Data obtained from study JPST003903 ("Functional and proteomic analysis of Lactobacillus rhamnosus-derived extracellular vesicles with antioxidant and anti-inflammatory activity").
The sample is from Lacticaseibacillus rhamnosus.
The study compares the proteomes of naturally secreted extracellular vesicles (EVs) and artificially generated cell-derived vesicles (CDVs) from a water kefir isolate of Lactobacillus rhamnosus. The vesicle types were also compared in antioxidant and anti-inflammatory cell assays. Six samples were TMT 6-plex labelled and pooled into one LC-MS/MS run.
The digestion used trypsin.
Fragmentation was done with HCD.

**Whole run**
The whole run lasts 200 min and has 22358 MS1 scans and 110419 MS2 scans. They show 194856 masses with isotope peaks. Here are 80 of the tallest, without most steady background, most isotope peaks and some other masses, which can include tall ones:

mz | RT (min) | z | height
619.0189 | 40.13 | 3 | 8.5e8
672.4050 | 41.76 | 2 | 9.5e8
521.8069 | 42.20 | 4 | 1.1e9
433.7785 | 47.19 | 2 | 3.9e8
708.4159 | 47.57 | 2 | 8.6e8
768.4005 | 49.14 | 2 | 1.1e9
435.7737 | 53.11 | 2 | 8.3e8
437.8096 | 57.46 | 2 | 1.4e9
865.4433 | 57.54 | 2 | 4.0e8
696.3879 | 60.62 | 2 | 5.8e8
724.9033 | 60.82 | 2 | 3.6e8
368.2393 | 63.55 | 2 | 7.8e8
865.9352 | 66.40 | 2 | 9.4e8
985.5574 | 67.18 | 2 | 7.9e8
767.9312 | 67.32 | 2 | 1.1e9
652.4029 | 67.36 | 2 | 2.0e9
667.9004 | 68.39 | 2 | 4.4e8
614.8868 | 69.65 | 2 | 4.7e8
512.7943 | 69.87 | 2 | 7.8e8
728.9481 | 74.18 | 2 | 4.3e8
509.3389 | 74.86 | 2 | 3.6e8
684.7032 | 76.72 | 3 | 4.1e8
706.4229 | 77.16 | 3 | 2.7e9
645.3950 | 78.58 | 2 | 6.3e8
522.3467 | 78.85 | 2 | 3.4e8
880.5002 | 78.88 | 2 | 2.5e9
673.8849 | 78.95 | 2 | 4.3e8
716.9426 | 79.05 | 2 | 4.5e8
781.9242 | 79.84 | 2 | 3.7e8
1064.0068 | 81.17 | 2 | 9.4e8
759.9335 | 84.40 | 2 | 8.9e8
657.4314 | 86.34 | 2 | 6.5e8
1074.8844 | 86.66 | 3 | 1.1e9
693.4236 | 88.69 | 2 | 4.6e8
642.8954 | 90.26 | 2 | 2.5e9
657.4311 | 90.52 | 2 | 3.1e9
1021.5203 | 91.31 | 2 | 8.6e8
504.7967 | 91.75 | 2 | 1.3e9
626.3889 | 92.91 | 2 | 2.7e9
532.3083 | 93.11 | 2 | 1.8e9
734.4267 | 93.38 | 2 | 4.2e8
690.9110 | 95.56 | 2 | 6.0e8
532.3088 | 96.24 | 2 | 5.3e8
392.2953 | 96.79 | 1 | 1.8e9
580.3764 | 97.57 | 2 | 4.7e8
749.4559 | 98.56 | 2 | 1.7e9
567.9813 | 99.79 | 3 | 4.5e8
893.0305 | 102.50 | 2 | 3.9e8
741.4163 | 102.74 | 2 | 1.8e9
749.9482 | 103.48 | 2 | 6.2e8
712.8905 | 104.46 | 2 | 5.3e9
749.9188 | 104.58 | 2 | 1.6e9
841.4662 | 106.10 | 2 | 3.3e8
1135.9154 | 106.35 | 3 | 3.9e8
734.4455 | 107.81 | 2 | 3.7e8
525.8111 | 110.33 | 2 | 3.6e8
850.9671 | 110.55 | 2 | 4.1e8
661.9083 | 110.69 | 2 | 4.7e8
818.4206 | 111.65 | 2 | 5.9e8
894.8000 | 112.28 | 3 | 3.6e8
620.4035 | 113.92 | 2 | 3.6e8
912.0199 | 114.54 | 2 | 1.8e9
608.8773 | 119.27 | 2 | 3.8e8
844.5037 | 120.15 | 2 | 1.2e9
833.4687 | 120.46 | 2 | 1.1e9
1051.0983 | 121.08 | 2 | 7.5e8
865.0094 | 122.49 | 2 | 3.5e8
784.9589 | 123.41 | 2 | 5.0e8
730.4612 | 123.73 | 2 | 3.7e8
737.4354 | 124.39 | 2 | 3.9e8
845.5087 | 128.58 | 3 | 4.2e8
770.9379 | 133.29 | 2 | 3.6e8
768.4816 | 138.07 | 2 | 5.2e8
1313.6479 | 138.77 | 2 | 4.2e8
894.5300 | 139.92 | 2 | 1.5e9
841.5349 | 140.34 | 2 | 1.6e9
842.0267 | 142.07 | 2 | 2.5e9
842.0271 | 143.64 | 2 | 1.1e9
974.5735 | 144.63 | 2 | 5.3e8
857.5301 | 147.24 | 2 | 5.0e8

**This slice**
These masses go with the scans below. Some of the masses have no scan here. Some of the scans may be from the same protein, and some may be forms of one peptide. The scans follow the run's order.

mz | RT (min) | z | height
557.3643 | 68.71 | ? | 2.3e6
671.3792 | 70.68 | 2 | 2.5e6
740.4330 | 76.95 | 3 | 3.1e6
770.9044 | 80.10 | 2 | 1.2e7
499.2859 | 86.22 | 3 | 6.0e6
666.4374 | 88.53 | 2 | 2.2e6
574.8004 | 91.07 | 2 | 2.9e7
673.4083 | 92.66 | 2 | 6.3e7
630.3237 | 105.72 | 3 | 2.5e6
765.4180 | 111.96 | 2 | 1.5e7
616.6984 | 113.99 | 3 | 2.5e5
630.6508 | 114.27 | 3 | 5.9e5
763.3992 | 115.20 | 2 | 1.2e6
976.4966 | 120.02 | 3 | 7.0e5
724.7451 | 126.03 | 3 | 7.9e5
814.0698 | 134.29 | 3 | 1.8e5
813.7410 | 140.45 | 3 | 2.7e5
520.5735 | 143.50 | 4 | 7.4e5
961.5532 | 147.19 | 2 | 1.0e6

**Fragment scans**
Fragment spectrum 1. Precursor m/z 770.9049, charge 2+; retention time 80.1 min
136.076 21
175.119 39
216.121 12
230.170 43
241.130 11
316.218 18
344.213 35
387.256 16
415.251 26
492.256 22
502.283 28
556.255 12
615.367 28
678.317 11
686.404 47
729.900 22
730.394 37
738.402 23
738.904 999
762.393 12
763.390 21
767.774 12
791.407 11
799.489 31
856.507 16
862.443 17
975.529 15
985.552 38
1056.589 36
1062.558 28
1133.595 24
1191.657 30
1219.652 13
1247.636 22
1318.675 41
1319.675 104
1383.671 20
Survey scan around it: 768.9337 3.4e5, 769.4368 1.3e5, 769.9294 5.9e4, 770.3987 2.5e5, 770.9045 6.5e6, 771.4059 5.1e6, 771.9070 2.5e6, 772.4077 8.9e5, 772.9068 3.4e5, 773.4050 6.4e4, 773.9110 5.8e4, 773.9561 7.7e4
Identified fragments: 175.12 is y1 +R, 556.26 is y4 +AYM(ox), 344.21 is b1 +(tmt)-N, 415.25 is b2 +A, 502.28 is b3 +S, 615.37 is b4 +L, 686.40 is b5 +A, 799.49 is b6 +L, 856.51 is b7 +G, 985.55 is b8 +E, 1056.59 is b9 +A, 1219.65 is b10 +Y, 492.26 is y4-CH4SO, 678.32 is y6-CH4SO, 791.41 is y7-CH4SO, 862.44 is y8-CH4SO, 975.53 is y9-CH4SO, 1062.56 is y10-CH4SO, 1133.60 is y11-CH4SO, 316.22 is a1, 387.26 is a2, 1191.66 is a10, 738.90 is precursor-CH4SO^2, 762.39 is precursor-NH3^2, 136.08 is Imm-Y, 230.17 is whole tag
Interpretation: (tmt)-NASLALGEAYM(ox)R
Probability: 99%
From: Class I SAM-dependent methyltransferase (CYJ91_08310, A0A0J6UV89)

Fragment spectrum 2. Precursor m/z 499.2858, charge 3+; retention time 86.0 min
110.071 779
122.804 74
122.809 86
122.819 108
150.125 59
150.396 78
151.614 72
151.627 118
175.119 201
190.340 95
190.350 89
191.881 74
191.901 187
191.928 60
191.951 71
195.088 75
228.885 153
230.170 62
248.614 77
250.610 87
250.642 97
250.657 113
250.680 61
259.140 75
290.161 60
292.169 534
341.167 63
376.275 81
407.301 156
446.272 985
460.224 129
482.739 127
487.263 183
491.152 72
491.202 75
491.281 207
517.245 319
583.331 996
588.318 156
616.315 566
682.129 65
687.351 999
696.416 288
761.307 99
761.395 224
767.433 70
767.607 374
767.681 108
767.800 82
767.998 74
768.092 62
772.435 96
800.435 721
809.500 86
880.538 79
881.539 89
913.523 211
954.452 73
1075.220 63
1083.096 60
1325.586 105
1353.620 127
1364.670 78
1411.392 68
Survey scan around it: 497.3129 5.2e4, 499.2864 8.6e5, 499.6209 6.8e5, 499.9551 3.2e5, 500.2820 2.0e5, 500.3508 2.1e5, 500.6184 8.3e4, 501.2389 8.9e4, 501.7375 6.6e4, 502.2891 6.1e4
Identified fragments: 175.12 is y1 +R, 446.27 is y4 +GIT, 583.33 is y5 +H, 292.17 is y5^2, 696.42 is y6 +I, 809.50 is y7 +L, 880.54 is y8 +A, 460.22 is b2 +(tmt)-DD, 517.25 is b3 +G, 616.32 is b4 +V, 687.35 is b5 +A, 800.44 is b6 +L, 913.52 is b7 +I, 259.14 is y2-NH3, 588.32 is a4, 772.44 is a6, 195.09 is internal HG, 110.07 is Imm-H, 230.17 is whole tag, 881.54 is y8+i
Interpretation: (tmt)-DDGVALIHGITR
Probability: 99%
From: Class I SAM-dependent methyltransferase (CYJ91_08310, A0A0J6UV89)

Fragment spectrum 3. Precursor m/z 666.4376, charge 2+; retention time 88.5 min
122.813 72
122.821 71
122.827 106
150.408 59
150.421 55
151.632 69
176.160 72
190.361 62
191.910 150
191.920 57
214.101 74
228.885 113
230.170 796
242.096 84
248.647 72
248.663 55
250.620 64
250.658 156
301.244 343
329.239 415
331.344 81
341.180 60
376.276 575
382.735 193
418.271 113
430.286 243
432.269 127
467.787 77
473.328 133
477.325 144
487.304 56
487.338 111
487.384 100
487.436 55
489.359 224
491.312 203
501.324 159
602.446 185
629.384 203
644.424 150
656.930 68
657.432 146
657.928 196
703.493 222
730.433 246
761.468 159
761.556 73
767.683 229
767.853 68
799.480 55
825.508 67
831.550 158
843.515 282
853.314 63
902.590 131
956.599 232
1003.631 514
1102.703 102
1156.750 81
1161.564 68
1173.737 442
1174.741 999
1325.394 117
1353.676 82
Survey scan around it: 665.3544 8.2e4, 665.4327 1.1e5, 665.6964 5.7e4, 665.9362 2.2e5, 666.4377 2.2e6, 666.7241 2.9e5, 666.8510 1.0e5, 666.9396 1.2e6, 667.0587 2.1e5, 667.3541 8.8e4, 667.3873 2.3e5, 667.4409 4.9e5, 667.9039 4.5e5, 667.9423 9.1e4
Identified fragments: 376.28 is y1 +K(tmt), 489.36 is y2 +I, 602.45 is y3 +L, 703.49 is y4 +T, 831.55 is y5 +Q, 902.59 is y6 +A, 1003.63 is y7 +T, 329.24 is b1 +(tmt)-V, 430.29 is b2 +T, 501.32 is b3 +A, 629.38 is b4 +Q, 730.43 is b5 +T, 843.52 is b6 +L, 956.60 is b7 +I, 825.51 is b6-H2O, 301.24 is a1, 473.33 is a3, 657.43 is precursor-H2O^2, 657.93 is precursor-NH3^2, 230.17 is whole tag
Interpretation: (tmt)-VTAQTLIK(tmt)
Probability: 99%
From: Histidine phosphatase family protein (BWR10_06220, A0A2A5L9F2)

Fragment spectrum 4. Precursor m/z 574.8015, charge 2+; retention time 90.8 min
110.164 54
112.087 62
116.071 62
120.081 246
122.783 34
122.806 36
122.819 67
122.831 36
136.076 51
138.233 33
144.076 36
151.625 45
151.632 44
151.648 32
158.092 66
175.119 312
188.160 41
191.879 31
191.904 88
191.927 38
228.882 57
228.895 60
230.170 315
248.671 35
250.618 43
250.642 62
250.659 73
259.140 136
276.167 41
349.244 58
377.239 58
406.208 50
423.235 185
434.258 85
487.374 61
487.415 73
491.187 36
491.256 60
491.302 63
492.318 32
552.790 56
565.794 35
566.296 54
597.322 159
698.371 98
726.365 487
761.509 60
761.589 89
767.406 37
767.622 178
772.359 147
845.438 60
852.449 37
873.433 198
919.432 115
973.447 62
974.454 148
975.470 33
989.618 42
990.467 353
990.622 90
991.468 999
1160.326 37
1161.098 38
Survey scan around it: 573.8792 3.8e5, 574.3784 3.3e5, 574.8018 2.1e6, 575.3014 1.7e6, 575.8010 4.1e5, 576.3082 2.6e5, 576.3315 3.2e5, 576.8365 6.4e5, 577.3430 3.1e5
Identified fragments: 175.12 is y1 +R, 276.17 is y2 +T, 423.24 is y3 +F, 772.36 is y6 +GYE, 377.24 is b1 +(tmt)-F, 434.26 is b2 +G, 597.32 is b3 +Y, 726.37 is b4 +E, 873.43 is b5 +F, 158.09 is y1-NH3, 259.14 is y2-NH3, 406.21 is y3-NH3, 349.24 is a1, 698.37 is a4, 845.44 is a5, 565.79 is precursor-H2O^2, 112.09 is Imm-R-NH3, 120.08 is Imm-F, 136.08 is Imm-Y, 230.17 is whole tag
Interpretation: (tmt)-FGYEFTR
Probability: 99%
From: Class I SAM-dependent methyltransferase (CYJ91_08310, A0A0J6UV89)

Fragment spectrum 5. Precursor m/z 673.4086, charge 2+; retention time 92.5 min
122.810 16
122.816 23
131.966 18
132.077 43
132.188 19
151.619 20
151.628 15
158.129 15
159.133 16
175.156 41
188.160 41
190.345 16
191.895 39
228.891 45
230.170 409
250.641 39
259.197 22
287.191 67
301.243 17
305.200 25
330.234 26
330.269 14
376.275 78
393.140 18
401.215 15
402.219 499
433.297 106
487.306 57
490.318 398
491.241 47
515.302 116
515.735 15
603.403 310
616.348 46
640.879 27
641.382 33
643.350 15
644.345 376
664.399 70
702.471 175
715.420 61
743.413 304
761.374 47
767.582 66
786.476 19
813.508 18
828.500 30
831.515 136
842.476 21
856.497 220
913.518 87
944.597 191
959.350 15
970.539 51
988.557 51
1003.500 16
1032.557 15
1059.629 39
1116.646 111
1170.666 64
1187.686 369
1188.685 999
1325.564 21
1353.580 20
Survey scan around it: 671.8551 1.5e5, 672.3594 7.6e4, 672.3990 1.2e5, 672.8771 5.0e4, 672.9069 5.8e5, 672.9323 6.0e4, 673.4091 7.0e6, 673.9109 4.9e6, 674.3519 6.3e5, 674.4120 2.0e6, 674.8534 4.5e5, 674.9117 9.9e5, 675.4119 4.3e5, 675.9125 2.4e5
Identified fragments: 376.28 is y1 +K(tmt), 433.30 is y2 +G, 490.32 is y3 +G, 603.40 is y4 +L, 702.47 is y5 +V, 831.52 is y6 +E, 944.60 is y7 +I, 1059.63 is y8 +D, 287.19 is b1 +(tmt)-G, 402.22 is b2 +D, 515.30 is b3 +I, 644.35 is b4 +E, 743.41 is b5 +V, 856.50 is b6 +L, 913.52 is b7 +G, 970.54 is b8 +G, 813.51 is y6-H2O, 259.20 is a1, 487.31 is a3, 616.35 is a4, 715.42 is a5, 828.50 is a6, 664.40 is precursor-H2O^2, 230.17 is whole tag
Interpretation: (tmt)-GDIEVLGGK(tmt)
Probability: 99%
From: Class I SAM-dependent methyltransferase (CYJ91_08310, A0A0J6UV89)

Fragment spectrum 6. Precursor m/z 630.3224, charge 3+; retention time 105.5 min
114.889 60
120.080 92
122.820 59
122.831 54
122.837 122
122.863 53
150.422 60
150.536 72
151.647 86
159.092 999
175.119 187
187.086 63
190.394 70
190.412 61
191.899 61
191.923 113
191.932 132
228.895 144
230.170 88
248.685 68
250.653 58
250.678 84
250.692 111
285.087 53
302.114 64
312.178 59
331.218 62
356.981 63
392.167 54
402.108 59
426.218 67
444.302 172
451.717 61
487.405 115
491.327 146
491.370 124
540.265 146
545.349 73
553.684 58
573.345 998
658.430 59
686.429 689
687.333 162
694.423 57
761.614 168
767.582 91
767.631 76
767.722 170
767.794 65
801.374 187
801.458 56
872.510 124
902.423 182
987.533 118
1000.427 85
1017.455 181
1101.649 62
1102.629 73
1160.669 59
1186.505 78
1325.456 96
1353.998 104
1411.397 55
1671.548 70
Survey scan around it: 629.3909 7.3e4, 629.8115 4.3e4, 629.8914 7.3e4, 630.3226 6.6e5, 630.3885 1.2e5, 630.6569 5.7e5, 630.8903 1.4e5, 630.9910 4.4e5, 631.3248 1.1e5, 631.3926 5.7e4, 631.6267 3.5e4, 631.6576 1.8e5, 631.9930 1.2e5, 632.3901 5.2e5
Identified fragments: 175.12 is y1 +R, 312.18 is y2 +H, 426.22 is y3 +N, 540.27 is y4 +N, 687.33 is y5 +F, 801.37 is y6 +N, 902.42 is y7 +T, 451.72 is y7^2, 1017.46 is y8 +D, 331.22 is b1 +(tmt)-T, 444.30 is b2 +L, 573.35 is b3 +E, 686.43 is b4 +I, 872.51 is b5 +W, 987.53 is b6 +D, 1000.43 is y8-NH3, 1186.51 is y9-NH3, 545.35 is a3, 658.43 is a4, 302.11 is internal WD, 120.08 is Imm-F, 159.09 is Imm-W, 230.17 is whole tag
Interpretation: (tmt)-TLEIWDTNFNNHR
Probability: 99%
From: Class I SAM-dependent methyltransferase (CYJ91_08310, A0A0J6UV89)

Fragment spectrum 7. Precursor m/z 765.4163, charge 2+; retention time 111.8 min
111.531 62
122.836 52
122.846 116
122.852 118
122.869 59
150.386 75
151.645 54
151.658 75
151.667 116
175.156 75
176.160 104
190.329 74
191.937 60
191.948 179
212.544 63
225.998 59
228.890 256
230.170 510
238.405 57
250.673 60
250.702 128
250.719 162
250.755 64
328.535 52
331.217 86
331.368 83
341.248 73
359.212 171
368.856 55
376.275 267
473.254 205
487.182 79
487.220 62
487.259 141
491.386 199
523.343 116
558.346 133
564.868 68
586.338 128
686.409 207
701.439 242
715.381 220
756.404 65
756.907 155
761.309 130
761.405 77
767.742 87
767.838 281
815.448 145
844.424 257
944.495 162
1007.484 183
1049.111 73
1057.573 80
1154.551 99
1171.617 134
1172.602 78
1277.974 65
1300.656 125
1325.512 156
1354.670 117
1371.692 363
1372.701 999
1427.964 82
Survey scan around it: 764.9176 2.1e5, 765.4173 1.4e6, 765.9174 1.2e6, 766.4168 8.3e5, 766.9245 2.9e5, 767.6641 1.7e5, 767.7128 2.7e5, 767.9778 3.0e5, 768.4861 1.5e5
Identified fragments: 376.28 is y1 +K(tmt), 523.34 is y2 +F, 686.41 is y3 +Y, 815.45 is y4 +E, 944.50 is y5 +E, 1057.57 is y6 +L, 1171.62 is y7 +N, 359.21 is b1 +(tmt)-E, 473.25 is b2 +N, 586.34 is b3 +L, 715.38 is b4 +E, 844.42 is b5 +E, 1007.48 is b6 +Y, 1154.55 is b7 +F, 331.22 is a1, 558.35 is a3, 756.40 is precursor-H2O^2, 756.91 is precursor-NH3^2, 230.17 is whole tag
Interpretation: (tmt)-ENLEEYFK(tmt)
Probability: 99%
From: Class I SAM-dependent methyltransferase (CYJ91_08310, A0A0J6UV89)

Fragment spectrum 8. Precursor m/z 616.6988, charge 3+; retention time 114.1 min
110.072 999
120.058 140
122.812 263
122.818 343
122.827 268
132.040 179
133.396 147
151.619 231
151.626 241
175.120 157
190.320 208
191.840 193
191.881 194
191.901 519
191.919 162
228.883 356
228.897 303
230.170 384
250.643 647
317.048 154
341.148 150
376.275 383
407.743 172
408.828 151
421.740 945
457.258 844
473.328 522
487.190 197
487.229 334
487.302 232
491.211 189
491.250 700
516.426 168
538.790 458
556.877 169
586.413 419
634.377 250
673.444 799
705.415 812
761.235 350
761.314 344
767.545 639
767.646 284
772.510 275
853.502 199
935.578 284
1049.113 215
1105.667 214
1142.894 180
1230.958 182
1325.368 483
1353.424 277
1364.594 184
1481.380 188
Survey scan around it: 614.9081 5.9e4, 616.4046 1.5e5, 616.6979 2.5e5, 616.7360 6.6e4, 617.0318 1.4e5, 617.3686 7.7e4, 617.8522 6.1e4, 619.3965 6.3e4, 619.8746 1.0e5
Identified fragments: 376.28 is y1 +K(tmt), 586.41 is y3 +PL, 673.44 is y4 +S, 772.51 is y5 +V, 935.58 is y6 +Y, 634.38 is b4, 705.42 is b5 +A, 421.74 is b6^2 +H, 457.26 is b7^2 +A, 538.79 is b8^2 +Y, 110.07 is Imm-H, 230.17 is whole tag
Interpretation: (tmt)-GISFAHAYVSPLK(tmt)
Probability: 99%
From: Histidine phosphatase family protein (BWR10_06220, A0A2A5L9F2)

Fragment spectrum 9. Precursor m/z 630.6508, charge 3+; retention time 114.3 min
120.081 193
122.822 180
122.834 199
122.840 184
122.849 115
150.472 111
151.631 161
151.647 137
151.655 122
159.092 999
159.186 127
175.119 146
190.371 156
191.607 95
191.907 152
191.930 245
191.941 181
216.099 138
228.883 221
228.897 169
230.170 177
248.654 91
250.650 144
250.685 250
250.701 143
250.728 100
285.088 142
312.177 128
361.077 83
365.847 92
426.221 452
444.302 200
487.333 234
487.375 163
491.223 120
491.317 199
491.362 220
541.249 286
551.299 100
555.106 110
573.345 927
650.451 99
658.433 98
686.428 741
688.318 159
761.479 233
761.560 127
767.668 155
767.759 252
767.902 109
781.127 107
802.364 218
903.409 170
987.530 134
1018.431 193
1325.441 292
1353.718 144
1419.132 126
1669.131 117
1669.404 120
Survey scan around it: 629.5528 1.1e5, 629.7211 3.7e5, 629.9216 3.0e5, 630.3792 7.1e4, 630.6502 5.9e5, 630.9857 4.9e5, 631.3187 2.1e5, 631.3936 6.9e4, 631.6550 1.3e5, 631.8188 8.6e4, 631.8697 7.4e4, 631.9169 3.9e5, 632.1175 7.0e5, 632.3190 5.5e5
Compared with scan 6, the neutral mass is about 0.99 Da heavier. The peaks in common include scan 6's b2, b3, b4, b6, y1, y2 and y3. Moved by the same mass: that scan's y4 to 541.25, y5 to 688.32, y6 to 802.36, y7 to 903.41, y8 to 1018.43.
Identified fragments: 175.12 is y1 +R, 312.18 is y2 +H, 426.22 is y3 +N, 541.25 is y4 +N(deam), 688.32 is y5 +F, 802.36 is y6 +N, 903.41 is y7 +T, 1018.43 is y8 +D, 444.30 is b2 +(tmt)-TL, 573.35 is b3 +E, 686.43 is b4 +I, 987.53 is b6 +WD, 658.43 is a4, 216.10 is internal TN, 120.08 is Imm-F, 159.09 is Imm-W, 230.17 is whole tag
Interpretation: (tmt)-TLEIWDTNFN(deam)NHR
Probability: 98%
From: Class I SAM-dependent methyltransferase (CYJ91_08310, A0A0J6UV89)

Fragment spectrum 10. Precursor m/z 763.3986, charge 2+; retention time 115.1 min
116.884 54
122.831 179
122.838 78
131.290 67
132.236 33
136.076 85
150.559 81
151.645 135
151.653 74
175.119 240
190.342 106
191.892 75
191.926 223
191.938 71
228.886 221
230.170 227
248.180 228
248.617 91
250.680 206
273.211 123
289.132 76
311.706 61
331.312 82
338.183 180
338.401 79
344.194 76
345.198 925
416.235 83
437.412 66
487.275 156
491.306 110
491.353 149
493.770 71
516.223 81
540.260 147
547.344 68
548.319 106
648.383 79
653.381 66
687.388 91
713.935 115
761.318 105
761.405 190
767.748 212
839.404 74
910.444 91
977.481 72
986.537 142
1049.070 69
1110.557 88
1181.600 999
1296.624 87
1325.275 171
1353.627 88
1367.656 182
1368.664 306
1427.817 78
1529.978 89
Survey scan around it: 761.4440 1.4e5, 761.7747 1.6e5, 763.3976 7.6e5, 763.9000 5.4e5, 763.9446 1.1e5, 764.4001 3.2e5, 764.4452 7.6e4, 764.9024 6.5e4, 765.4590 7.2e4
Identified fragments: 175.12 is y1 +R, 540.26 is y4 +AYM, 839.40 is y7 +LGE, 910.44 is y8 +A, 1110.56 is y10 +SL, 1181.60 is y11 +A, 345.20 is b1 +(tmt)-N(deam), 416.24 is b2 +A, 687.39 is b5 +SLA, 986.54 is b8 +LGE, 289.13 is y2-NH3, 136.08 is Imm-Y, 230.17 is whole tag
Interpretation: (tmt)-N(deam)ASLALGEAYMR
Probability: 99%
From: Class I SAM-dependent methyltransferase (CYJ91_08310, A0A0J6UV89)

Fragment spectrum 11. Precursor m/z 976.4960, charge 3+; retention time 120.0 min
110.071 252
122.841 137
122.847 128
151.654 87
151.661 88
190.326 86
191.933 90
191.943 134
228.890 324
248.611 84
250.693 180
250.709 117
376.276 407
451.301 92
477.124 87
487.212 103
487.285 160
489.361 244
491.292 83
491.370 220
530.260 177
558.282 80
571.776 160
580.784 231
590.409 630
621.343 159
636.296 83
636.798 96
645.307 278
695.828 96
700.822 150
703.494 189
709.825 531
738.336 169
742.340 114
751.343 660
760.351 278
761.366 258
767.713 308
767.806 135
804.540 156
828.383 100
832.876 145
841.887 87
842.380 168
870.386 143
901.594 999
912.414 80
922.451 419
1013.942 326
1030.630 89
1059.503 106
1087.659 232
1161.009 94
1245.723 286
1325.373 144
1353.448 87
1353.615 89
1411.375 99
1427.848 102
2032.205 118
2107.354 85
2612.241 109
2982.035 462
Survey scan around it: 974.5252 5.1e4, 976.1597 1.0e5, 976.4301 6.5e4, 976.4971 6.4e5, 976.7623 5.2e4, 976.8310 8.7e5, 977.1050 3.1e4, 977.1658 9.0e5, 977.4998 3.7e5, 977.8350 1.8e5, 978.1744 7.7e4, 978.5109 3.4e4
Identified fragments: 376.28 is y1 +K(tmt), 489.36 is y2 +I, 590.41 is y3 +T, 703.49 is y4 +I, 804.54 is y5 +T, 901.59 is y6 +P, 451.30 is y6^2, 1030.63 is y7 +E, 1087.66 is y8 +G, 1245.72 is y10 +GT, 621.34 is b3 +(tmt)-VEY, 922.45 is b5 +WD, 1059.50 is b6 +H, 530.26 is b6^2, 580.78 is b7^2 +T, 645.31 is b8^2 +E, 709.83 is b9^2 +E, 760.35 is b10^2 +T, 841.89 is b11^2 +Y, 870.39 is b12^2 +G, 1013.94 is b15^2 +TGE, 571.78 is b7-H2O^2, 636.30 is b8-H2O^2, 700.82 is b9-H2O^2, 751.34 is b10-H2O^2, 832.88 is b11-H2O^2, 110.07 is Imm-H, 636.80 is b8-H2O^2+i
Interpretation: (tmt)-VEYWDHTEETYGTGEPTITIK(tmt)
Probability: 99%
From: Class I SAM-dependent methyltransferase (CYJ91_08310, A0A0J6UV89)

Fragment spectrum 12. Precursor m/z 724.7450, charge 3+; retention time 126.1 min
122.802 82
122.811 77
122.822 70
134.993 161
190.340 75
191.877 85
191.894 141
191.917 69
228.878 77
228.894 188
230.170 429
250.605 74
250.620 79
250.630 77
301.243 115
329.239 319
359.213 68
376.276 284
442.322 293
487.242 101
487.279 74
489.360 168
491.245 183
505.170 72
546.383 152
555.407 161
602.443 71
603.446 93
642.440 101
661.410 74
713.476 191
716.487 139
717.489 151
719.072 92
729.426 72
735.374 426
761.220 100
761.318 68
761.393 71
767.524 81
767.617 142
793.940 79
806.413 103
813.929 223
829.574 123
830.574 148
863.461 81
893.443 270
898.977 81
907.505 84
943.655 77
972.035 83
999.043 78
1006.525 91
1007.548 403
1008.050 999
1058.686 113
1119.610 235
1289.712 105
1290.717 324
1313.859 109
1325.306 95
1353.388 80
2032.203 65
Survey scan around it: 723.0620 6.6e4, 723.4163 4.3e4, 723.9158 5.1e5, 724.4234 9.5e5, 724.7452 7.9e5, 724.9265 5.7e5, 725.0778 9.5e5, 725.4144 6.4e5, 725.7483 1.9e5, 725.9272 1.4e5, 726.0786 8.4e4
Identified fragments: 376.28 is y1 +K(tmt), 546.38 is y3 +VA, 661.41 is y4 +D, 729.43 is y8^2, 793.94 is y9^2 +E, 907.51 is y11^2 +NL, 359.21 is b1 +(tmt)-E, 813.93 is b9^2, 863.46 is b10^2 +V, 898.98 is b11^2 +A, 719.07 is precursor-NH3^3, 230.17 is whole tag
Interpretation: (tmt)-ENLEEYFK(tmt)DVAK(tmt)
Probability: 90%
From: Class I SAM-dependent methyltransferase (CYJ91_08310, A0A0J6UV89)

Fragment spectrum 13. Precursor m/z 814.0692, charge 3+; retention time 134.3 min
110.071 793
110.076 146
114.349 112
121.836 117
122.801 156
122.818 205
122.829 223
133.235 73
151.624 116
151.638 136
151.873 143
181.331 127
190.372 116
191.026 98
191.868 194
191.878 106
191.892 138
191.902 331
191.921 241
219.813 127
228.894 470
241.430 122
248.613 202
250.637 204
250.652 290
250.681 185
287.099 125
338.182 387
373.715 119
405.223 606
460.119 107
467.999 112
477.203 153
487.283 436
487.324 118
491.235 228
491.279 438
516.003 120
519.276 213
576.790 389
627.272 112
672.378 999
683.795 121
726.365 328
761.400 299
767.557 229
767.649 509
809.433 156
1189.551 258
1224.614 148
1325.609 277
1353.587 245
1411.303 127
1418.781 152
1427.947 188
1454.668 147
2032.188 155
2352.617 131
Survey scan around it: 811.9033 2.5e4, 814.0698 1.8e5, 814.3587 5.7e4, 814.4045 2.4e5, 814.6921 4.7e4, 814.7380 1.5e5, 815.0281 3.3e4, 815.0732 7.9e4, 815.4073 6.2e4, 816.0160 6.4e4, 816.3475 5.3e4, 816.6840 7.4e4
Identified fragments: 338.18 is y2 +YR, 1189.55 is y9, 672.38 is b4, 809.43 is b5 +H, 405.22 is b5^2, 519.28 is b7^2 +LN(deam), 576.79 is b8^2 +D, 726.37 is b11^2 +VAE, 110.07 is Imm-H
Interpretation: (tmt)-IEAEHLN(deam)DVAEILYM(ox)DYR
Probability: 75%
Could also be: something unlisted [25%]
From: Class I SAM-dependent methyltransferase (CYJ91_08310, A0A0J6UV89), if the peptide is right

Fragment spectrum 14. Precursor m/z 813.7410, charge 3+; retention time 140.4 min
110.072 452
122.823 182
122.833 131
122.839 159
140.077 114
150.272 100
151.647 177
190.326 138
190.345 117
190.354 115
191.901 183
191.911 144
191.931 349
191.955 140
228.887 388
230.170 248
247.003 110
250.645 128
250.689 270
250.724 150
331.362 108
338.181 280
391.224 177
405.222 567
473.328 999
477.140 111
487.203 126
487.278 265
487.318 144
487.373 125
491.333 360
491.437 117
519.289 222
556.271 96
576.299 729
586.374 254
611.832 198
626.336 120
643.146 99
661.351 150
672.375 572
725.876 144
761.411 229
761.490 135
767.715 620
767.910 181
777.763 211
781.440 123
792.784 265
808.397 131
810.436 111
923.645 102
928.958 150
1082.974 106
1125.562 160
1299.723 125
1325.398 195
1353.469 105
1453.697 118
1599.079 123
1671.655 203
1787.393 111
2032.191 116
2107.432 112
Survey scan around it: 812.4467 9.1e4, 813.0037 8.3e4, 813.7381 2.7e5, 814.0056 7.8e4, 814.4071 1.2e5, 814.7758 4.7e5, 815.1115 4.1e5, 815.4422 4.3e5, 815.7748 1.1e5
Identified fragments: 338.18 is y2 +YR, 672.38 is b4, 405.22 is b5^2 +H, 576.30 is b8^2 +LND, 661.35 is b10^2 +VA, 725.88 is b11^2 +E, 1125.56 is y9-CH4SO, 1453.70 is y12-CH4SO, 110.07 is Imm-H, 230.17 is whole tag
Interpretation: (tmt)-IEAEHLNDVAEILYM(ox)DYR
Probability: 25%
Could also be: something unlisted [75%]
From: Class I SAM-dependent methyltransferase (CYJ91_08310, A0A0J6UV89), if the peptide is right

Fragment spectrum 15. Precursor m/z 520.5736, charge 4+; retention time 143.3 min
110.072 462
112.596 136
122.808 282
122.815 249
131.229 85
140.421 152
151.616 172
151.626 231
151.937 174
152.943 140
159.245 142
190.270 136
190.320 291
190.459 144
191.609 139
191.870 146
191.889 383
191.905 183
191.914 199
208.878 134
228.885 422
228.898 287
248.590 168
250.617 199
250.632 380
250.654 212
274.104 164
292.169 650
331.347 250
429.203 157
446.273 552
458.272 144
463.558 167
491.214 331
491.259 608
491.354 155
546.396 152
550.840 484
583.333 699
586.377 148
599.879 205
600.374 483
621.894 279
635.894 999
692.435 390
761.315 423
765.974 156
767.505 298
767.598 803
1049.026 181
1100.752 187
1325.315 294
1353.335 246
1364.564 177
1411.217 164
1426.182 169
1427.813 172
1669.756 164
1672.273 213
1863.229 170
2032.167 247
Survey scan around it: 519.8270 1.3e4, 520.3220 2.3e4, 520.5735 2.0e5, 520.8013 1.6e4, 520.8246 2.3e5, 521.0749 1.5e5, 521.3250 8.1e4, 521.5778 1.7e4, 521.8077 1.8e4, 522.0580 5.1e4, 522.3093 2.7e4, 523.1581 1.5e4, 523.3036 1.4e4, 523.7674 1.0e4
Compared with scan 2, the neutral mass is about 583.43 Da heavier. Shared peaks include that scan's y4, y5 and y5^2.
Identified fragments: 446.27 is y4, 583.33 is y5 +H, 292.17 is y5^2, 550.84 is b6^2, 600.37 is b7^2 +V, 635.89 is b8^2 +A, 692.44 is b9^2 +L, 586.38 is internal LK(tmt)D, 110.07 is Imm-H
Interpretation: (tmt)-LLK(tmt)DDGVALIHGITR
Probability: 90%
From: Class I SAM-dependent methyltransferase (CYJ91_08310, A0A0J6UV89)

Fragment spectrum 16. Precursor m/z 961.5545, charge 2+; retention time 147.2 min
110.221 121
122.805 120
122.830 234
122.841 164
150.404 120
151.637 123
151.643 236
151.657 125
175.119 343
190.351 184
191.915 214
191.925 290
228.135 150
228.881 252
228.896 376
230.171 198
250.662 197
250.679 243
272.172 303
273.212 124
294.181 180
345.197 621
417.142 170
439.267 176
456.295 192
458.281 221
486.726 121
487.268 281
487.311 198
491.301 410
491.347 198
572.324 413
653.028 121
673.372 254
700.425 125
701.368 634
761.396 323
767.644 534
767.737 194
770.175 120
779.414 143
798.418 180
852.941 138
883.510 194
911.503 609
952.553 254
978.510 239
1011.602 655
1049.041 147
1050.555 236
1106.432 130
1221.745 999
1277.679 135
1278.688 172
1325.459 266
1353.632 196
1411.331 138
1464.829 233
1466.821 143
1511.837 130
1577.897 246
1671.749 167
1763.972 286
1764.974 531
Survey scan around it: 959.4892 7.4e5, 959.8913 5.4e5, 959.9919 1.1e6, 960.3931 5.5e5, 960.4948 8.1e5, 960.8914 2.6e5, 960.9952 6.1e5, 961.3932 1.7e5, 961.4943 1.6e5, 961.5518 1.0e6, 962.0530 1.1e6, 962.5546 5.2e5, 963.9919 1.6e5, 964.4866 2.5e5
Identified fragments: 175.12 is y1 +R, 456.30 is y4 +PAL, 700.43 is y6 +IM, 1011.60 is y9 +PLT, 1221.75 is y11 +PI, 1464.83 is y13 +NE, 1577.90 is y14 +L, 345.20 is b1 +(tmt)-D, 458.28 is b2 +L, 572.32 is b3 +N, 701.37 is b4 +E, 798.42 is b5 +P, 911.50 is b6 +I, 1466.82 is b11, 439.27 is y4-NH3, 673.37 is a4, 883.51 is a6, 952.55 is precursor-H2O^2, 230.17 is whole tag
Interpretation: (tmt)-DLNEPIPLTIMPALR
Probability: 99%
From: Histidine phosphatase family protein (BWR10_06220, A0A2A5L9F2)

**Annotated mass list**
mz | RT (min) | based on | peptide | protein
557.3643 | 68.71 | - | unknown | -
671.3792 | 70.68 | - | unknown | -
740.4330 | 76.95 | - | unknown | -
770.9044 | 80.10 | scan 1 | (tmt)-NASLALGEAYM(ox)R | Class I SAM-dependent methyltransferase (A0A0J6UV89)
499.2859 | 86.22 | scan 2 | (tmt)-DDGVALIHGITR | Class I SAM-dependent methyltransferase (A0A0J6UV89)
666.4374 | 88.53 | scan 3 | (tmt)-VTAQTLIK(tmt) | Histidine phosphatase family protein (A0A2A5L9F2)
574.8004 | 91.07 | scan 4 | (tmt)-FGYEFTR | Class I SAM-dependent methyltransferase (A0A0J6UV89)
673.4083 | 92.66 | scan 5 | (tmt)-GDIEVLGGK(tmt) | Class I SAM-dependent methyltransferase (A0A0J6UV89)
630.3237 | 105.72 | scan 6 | (tmt)-TLEIWDTNFNNHR | Class I SAM-dependent methyltransferase (A0A0J6UV89)
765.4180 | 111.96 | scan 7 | (tmt)-ENLEEYFK(tmt) | Class I SAM-dependent methyltransferase (A0A0J6UV89)
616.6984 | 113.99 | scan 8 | (tmt)-GISFAHAYVSPLK(tmt) | Histidine phosphatase family protein (A0A2A5L9F2)
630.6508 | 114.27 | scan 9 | (tmt)-TLEIWDTNFN(deam)NHR | Class I SAM-dependent methyltransferase (A0A0J6UV89)
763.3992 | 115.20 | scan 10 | (tmt)-N(deam)ASLALGEAYMR | Class I SAM-dependent methyltransferase (A0A0J6UV89)
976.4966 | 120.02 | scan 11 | (tmt)-VEYWDHTEETYGTGEPTITIK(tmt) | Class I SAM-dependent methyltransferase (A0A0J6UV89)
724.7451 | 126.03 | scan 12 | (tmt)-ENLEEYFK(tmt)DVAK(tmt) | Class I SAM-dependent methyltransferase (A0A0J6UV89)
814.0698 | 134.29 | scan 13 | (tmt)-IEAEHLN(deam)DVAEILYM(ox)DYR (uncertain) | Class I SAM-dependent methyltransferase (A0A0J6UV89), if the peptide is right
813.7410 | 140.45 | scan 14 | (tmt)-IEAEHLNDVAEILYM(ox)DYR (only a guess) | Class I SAM-dependent methyltransferase (A0A0J6UV89), if the peptide is right
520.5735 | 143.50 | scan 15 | (tmt)-LLK(tmt)DDGVALIHGITR | Class I SAM-dependent methyltransferase (A0A0J6UV89)
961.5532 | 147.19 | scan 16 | (tmt)-DLNEPIPLTIMPALR | Histidine phosphatase family protein (A0A2A5L9F2)

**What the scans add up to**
- Scans 1, 2, 4, 5, 6, 7, 9, 10, 11, 12 and 15: 9 peptides of Class I SAM-dependent methyltransferase (CYJ91_08310, A0A0J6UV89). These scans cover residues 21-41, 54-74, 249-275, 325-337 and 344-350 of its 393 residues. Scans 13 and 14 may belong here too.
- Scans 3, 8 and 16: 3 peptides of Histidine phosphatase family protein (BWR10_06220, A0A2A5L9F2). These scans cover residues 46-58 and 62-84 of its 220 residues.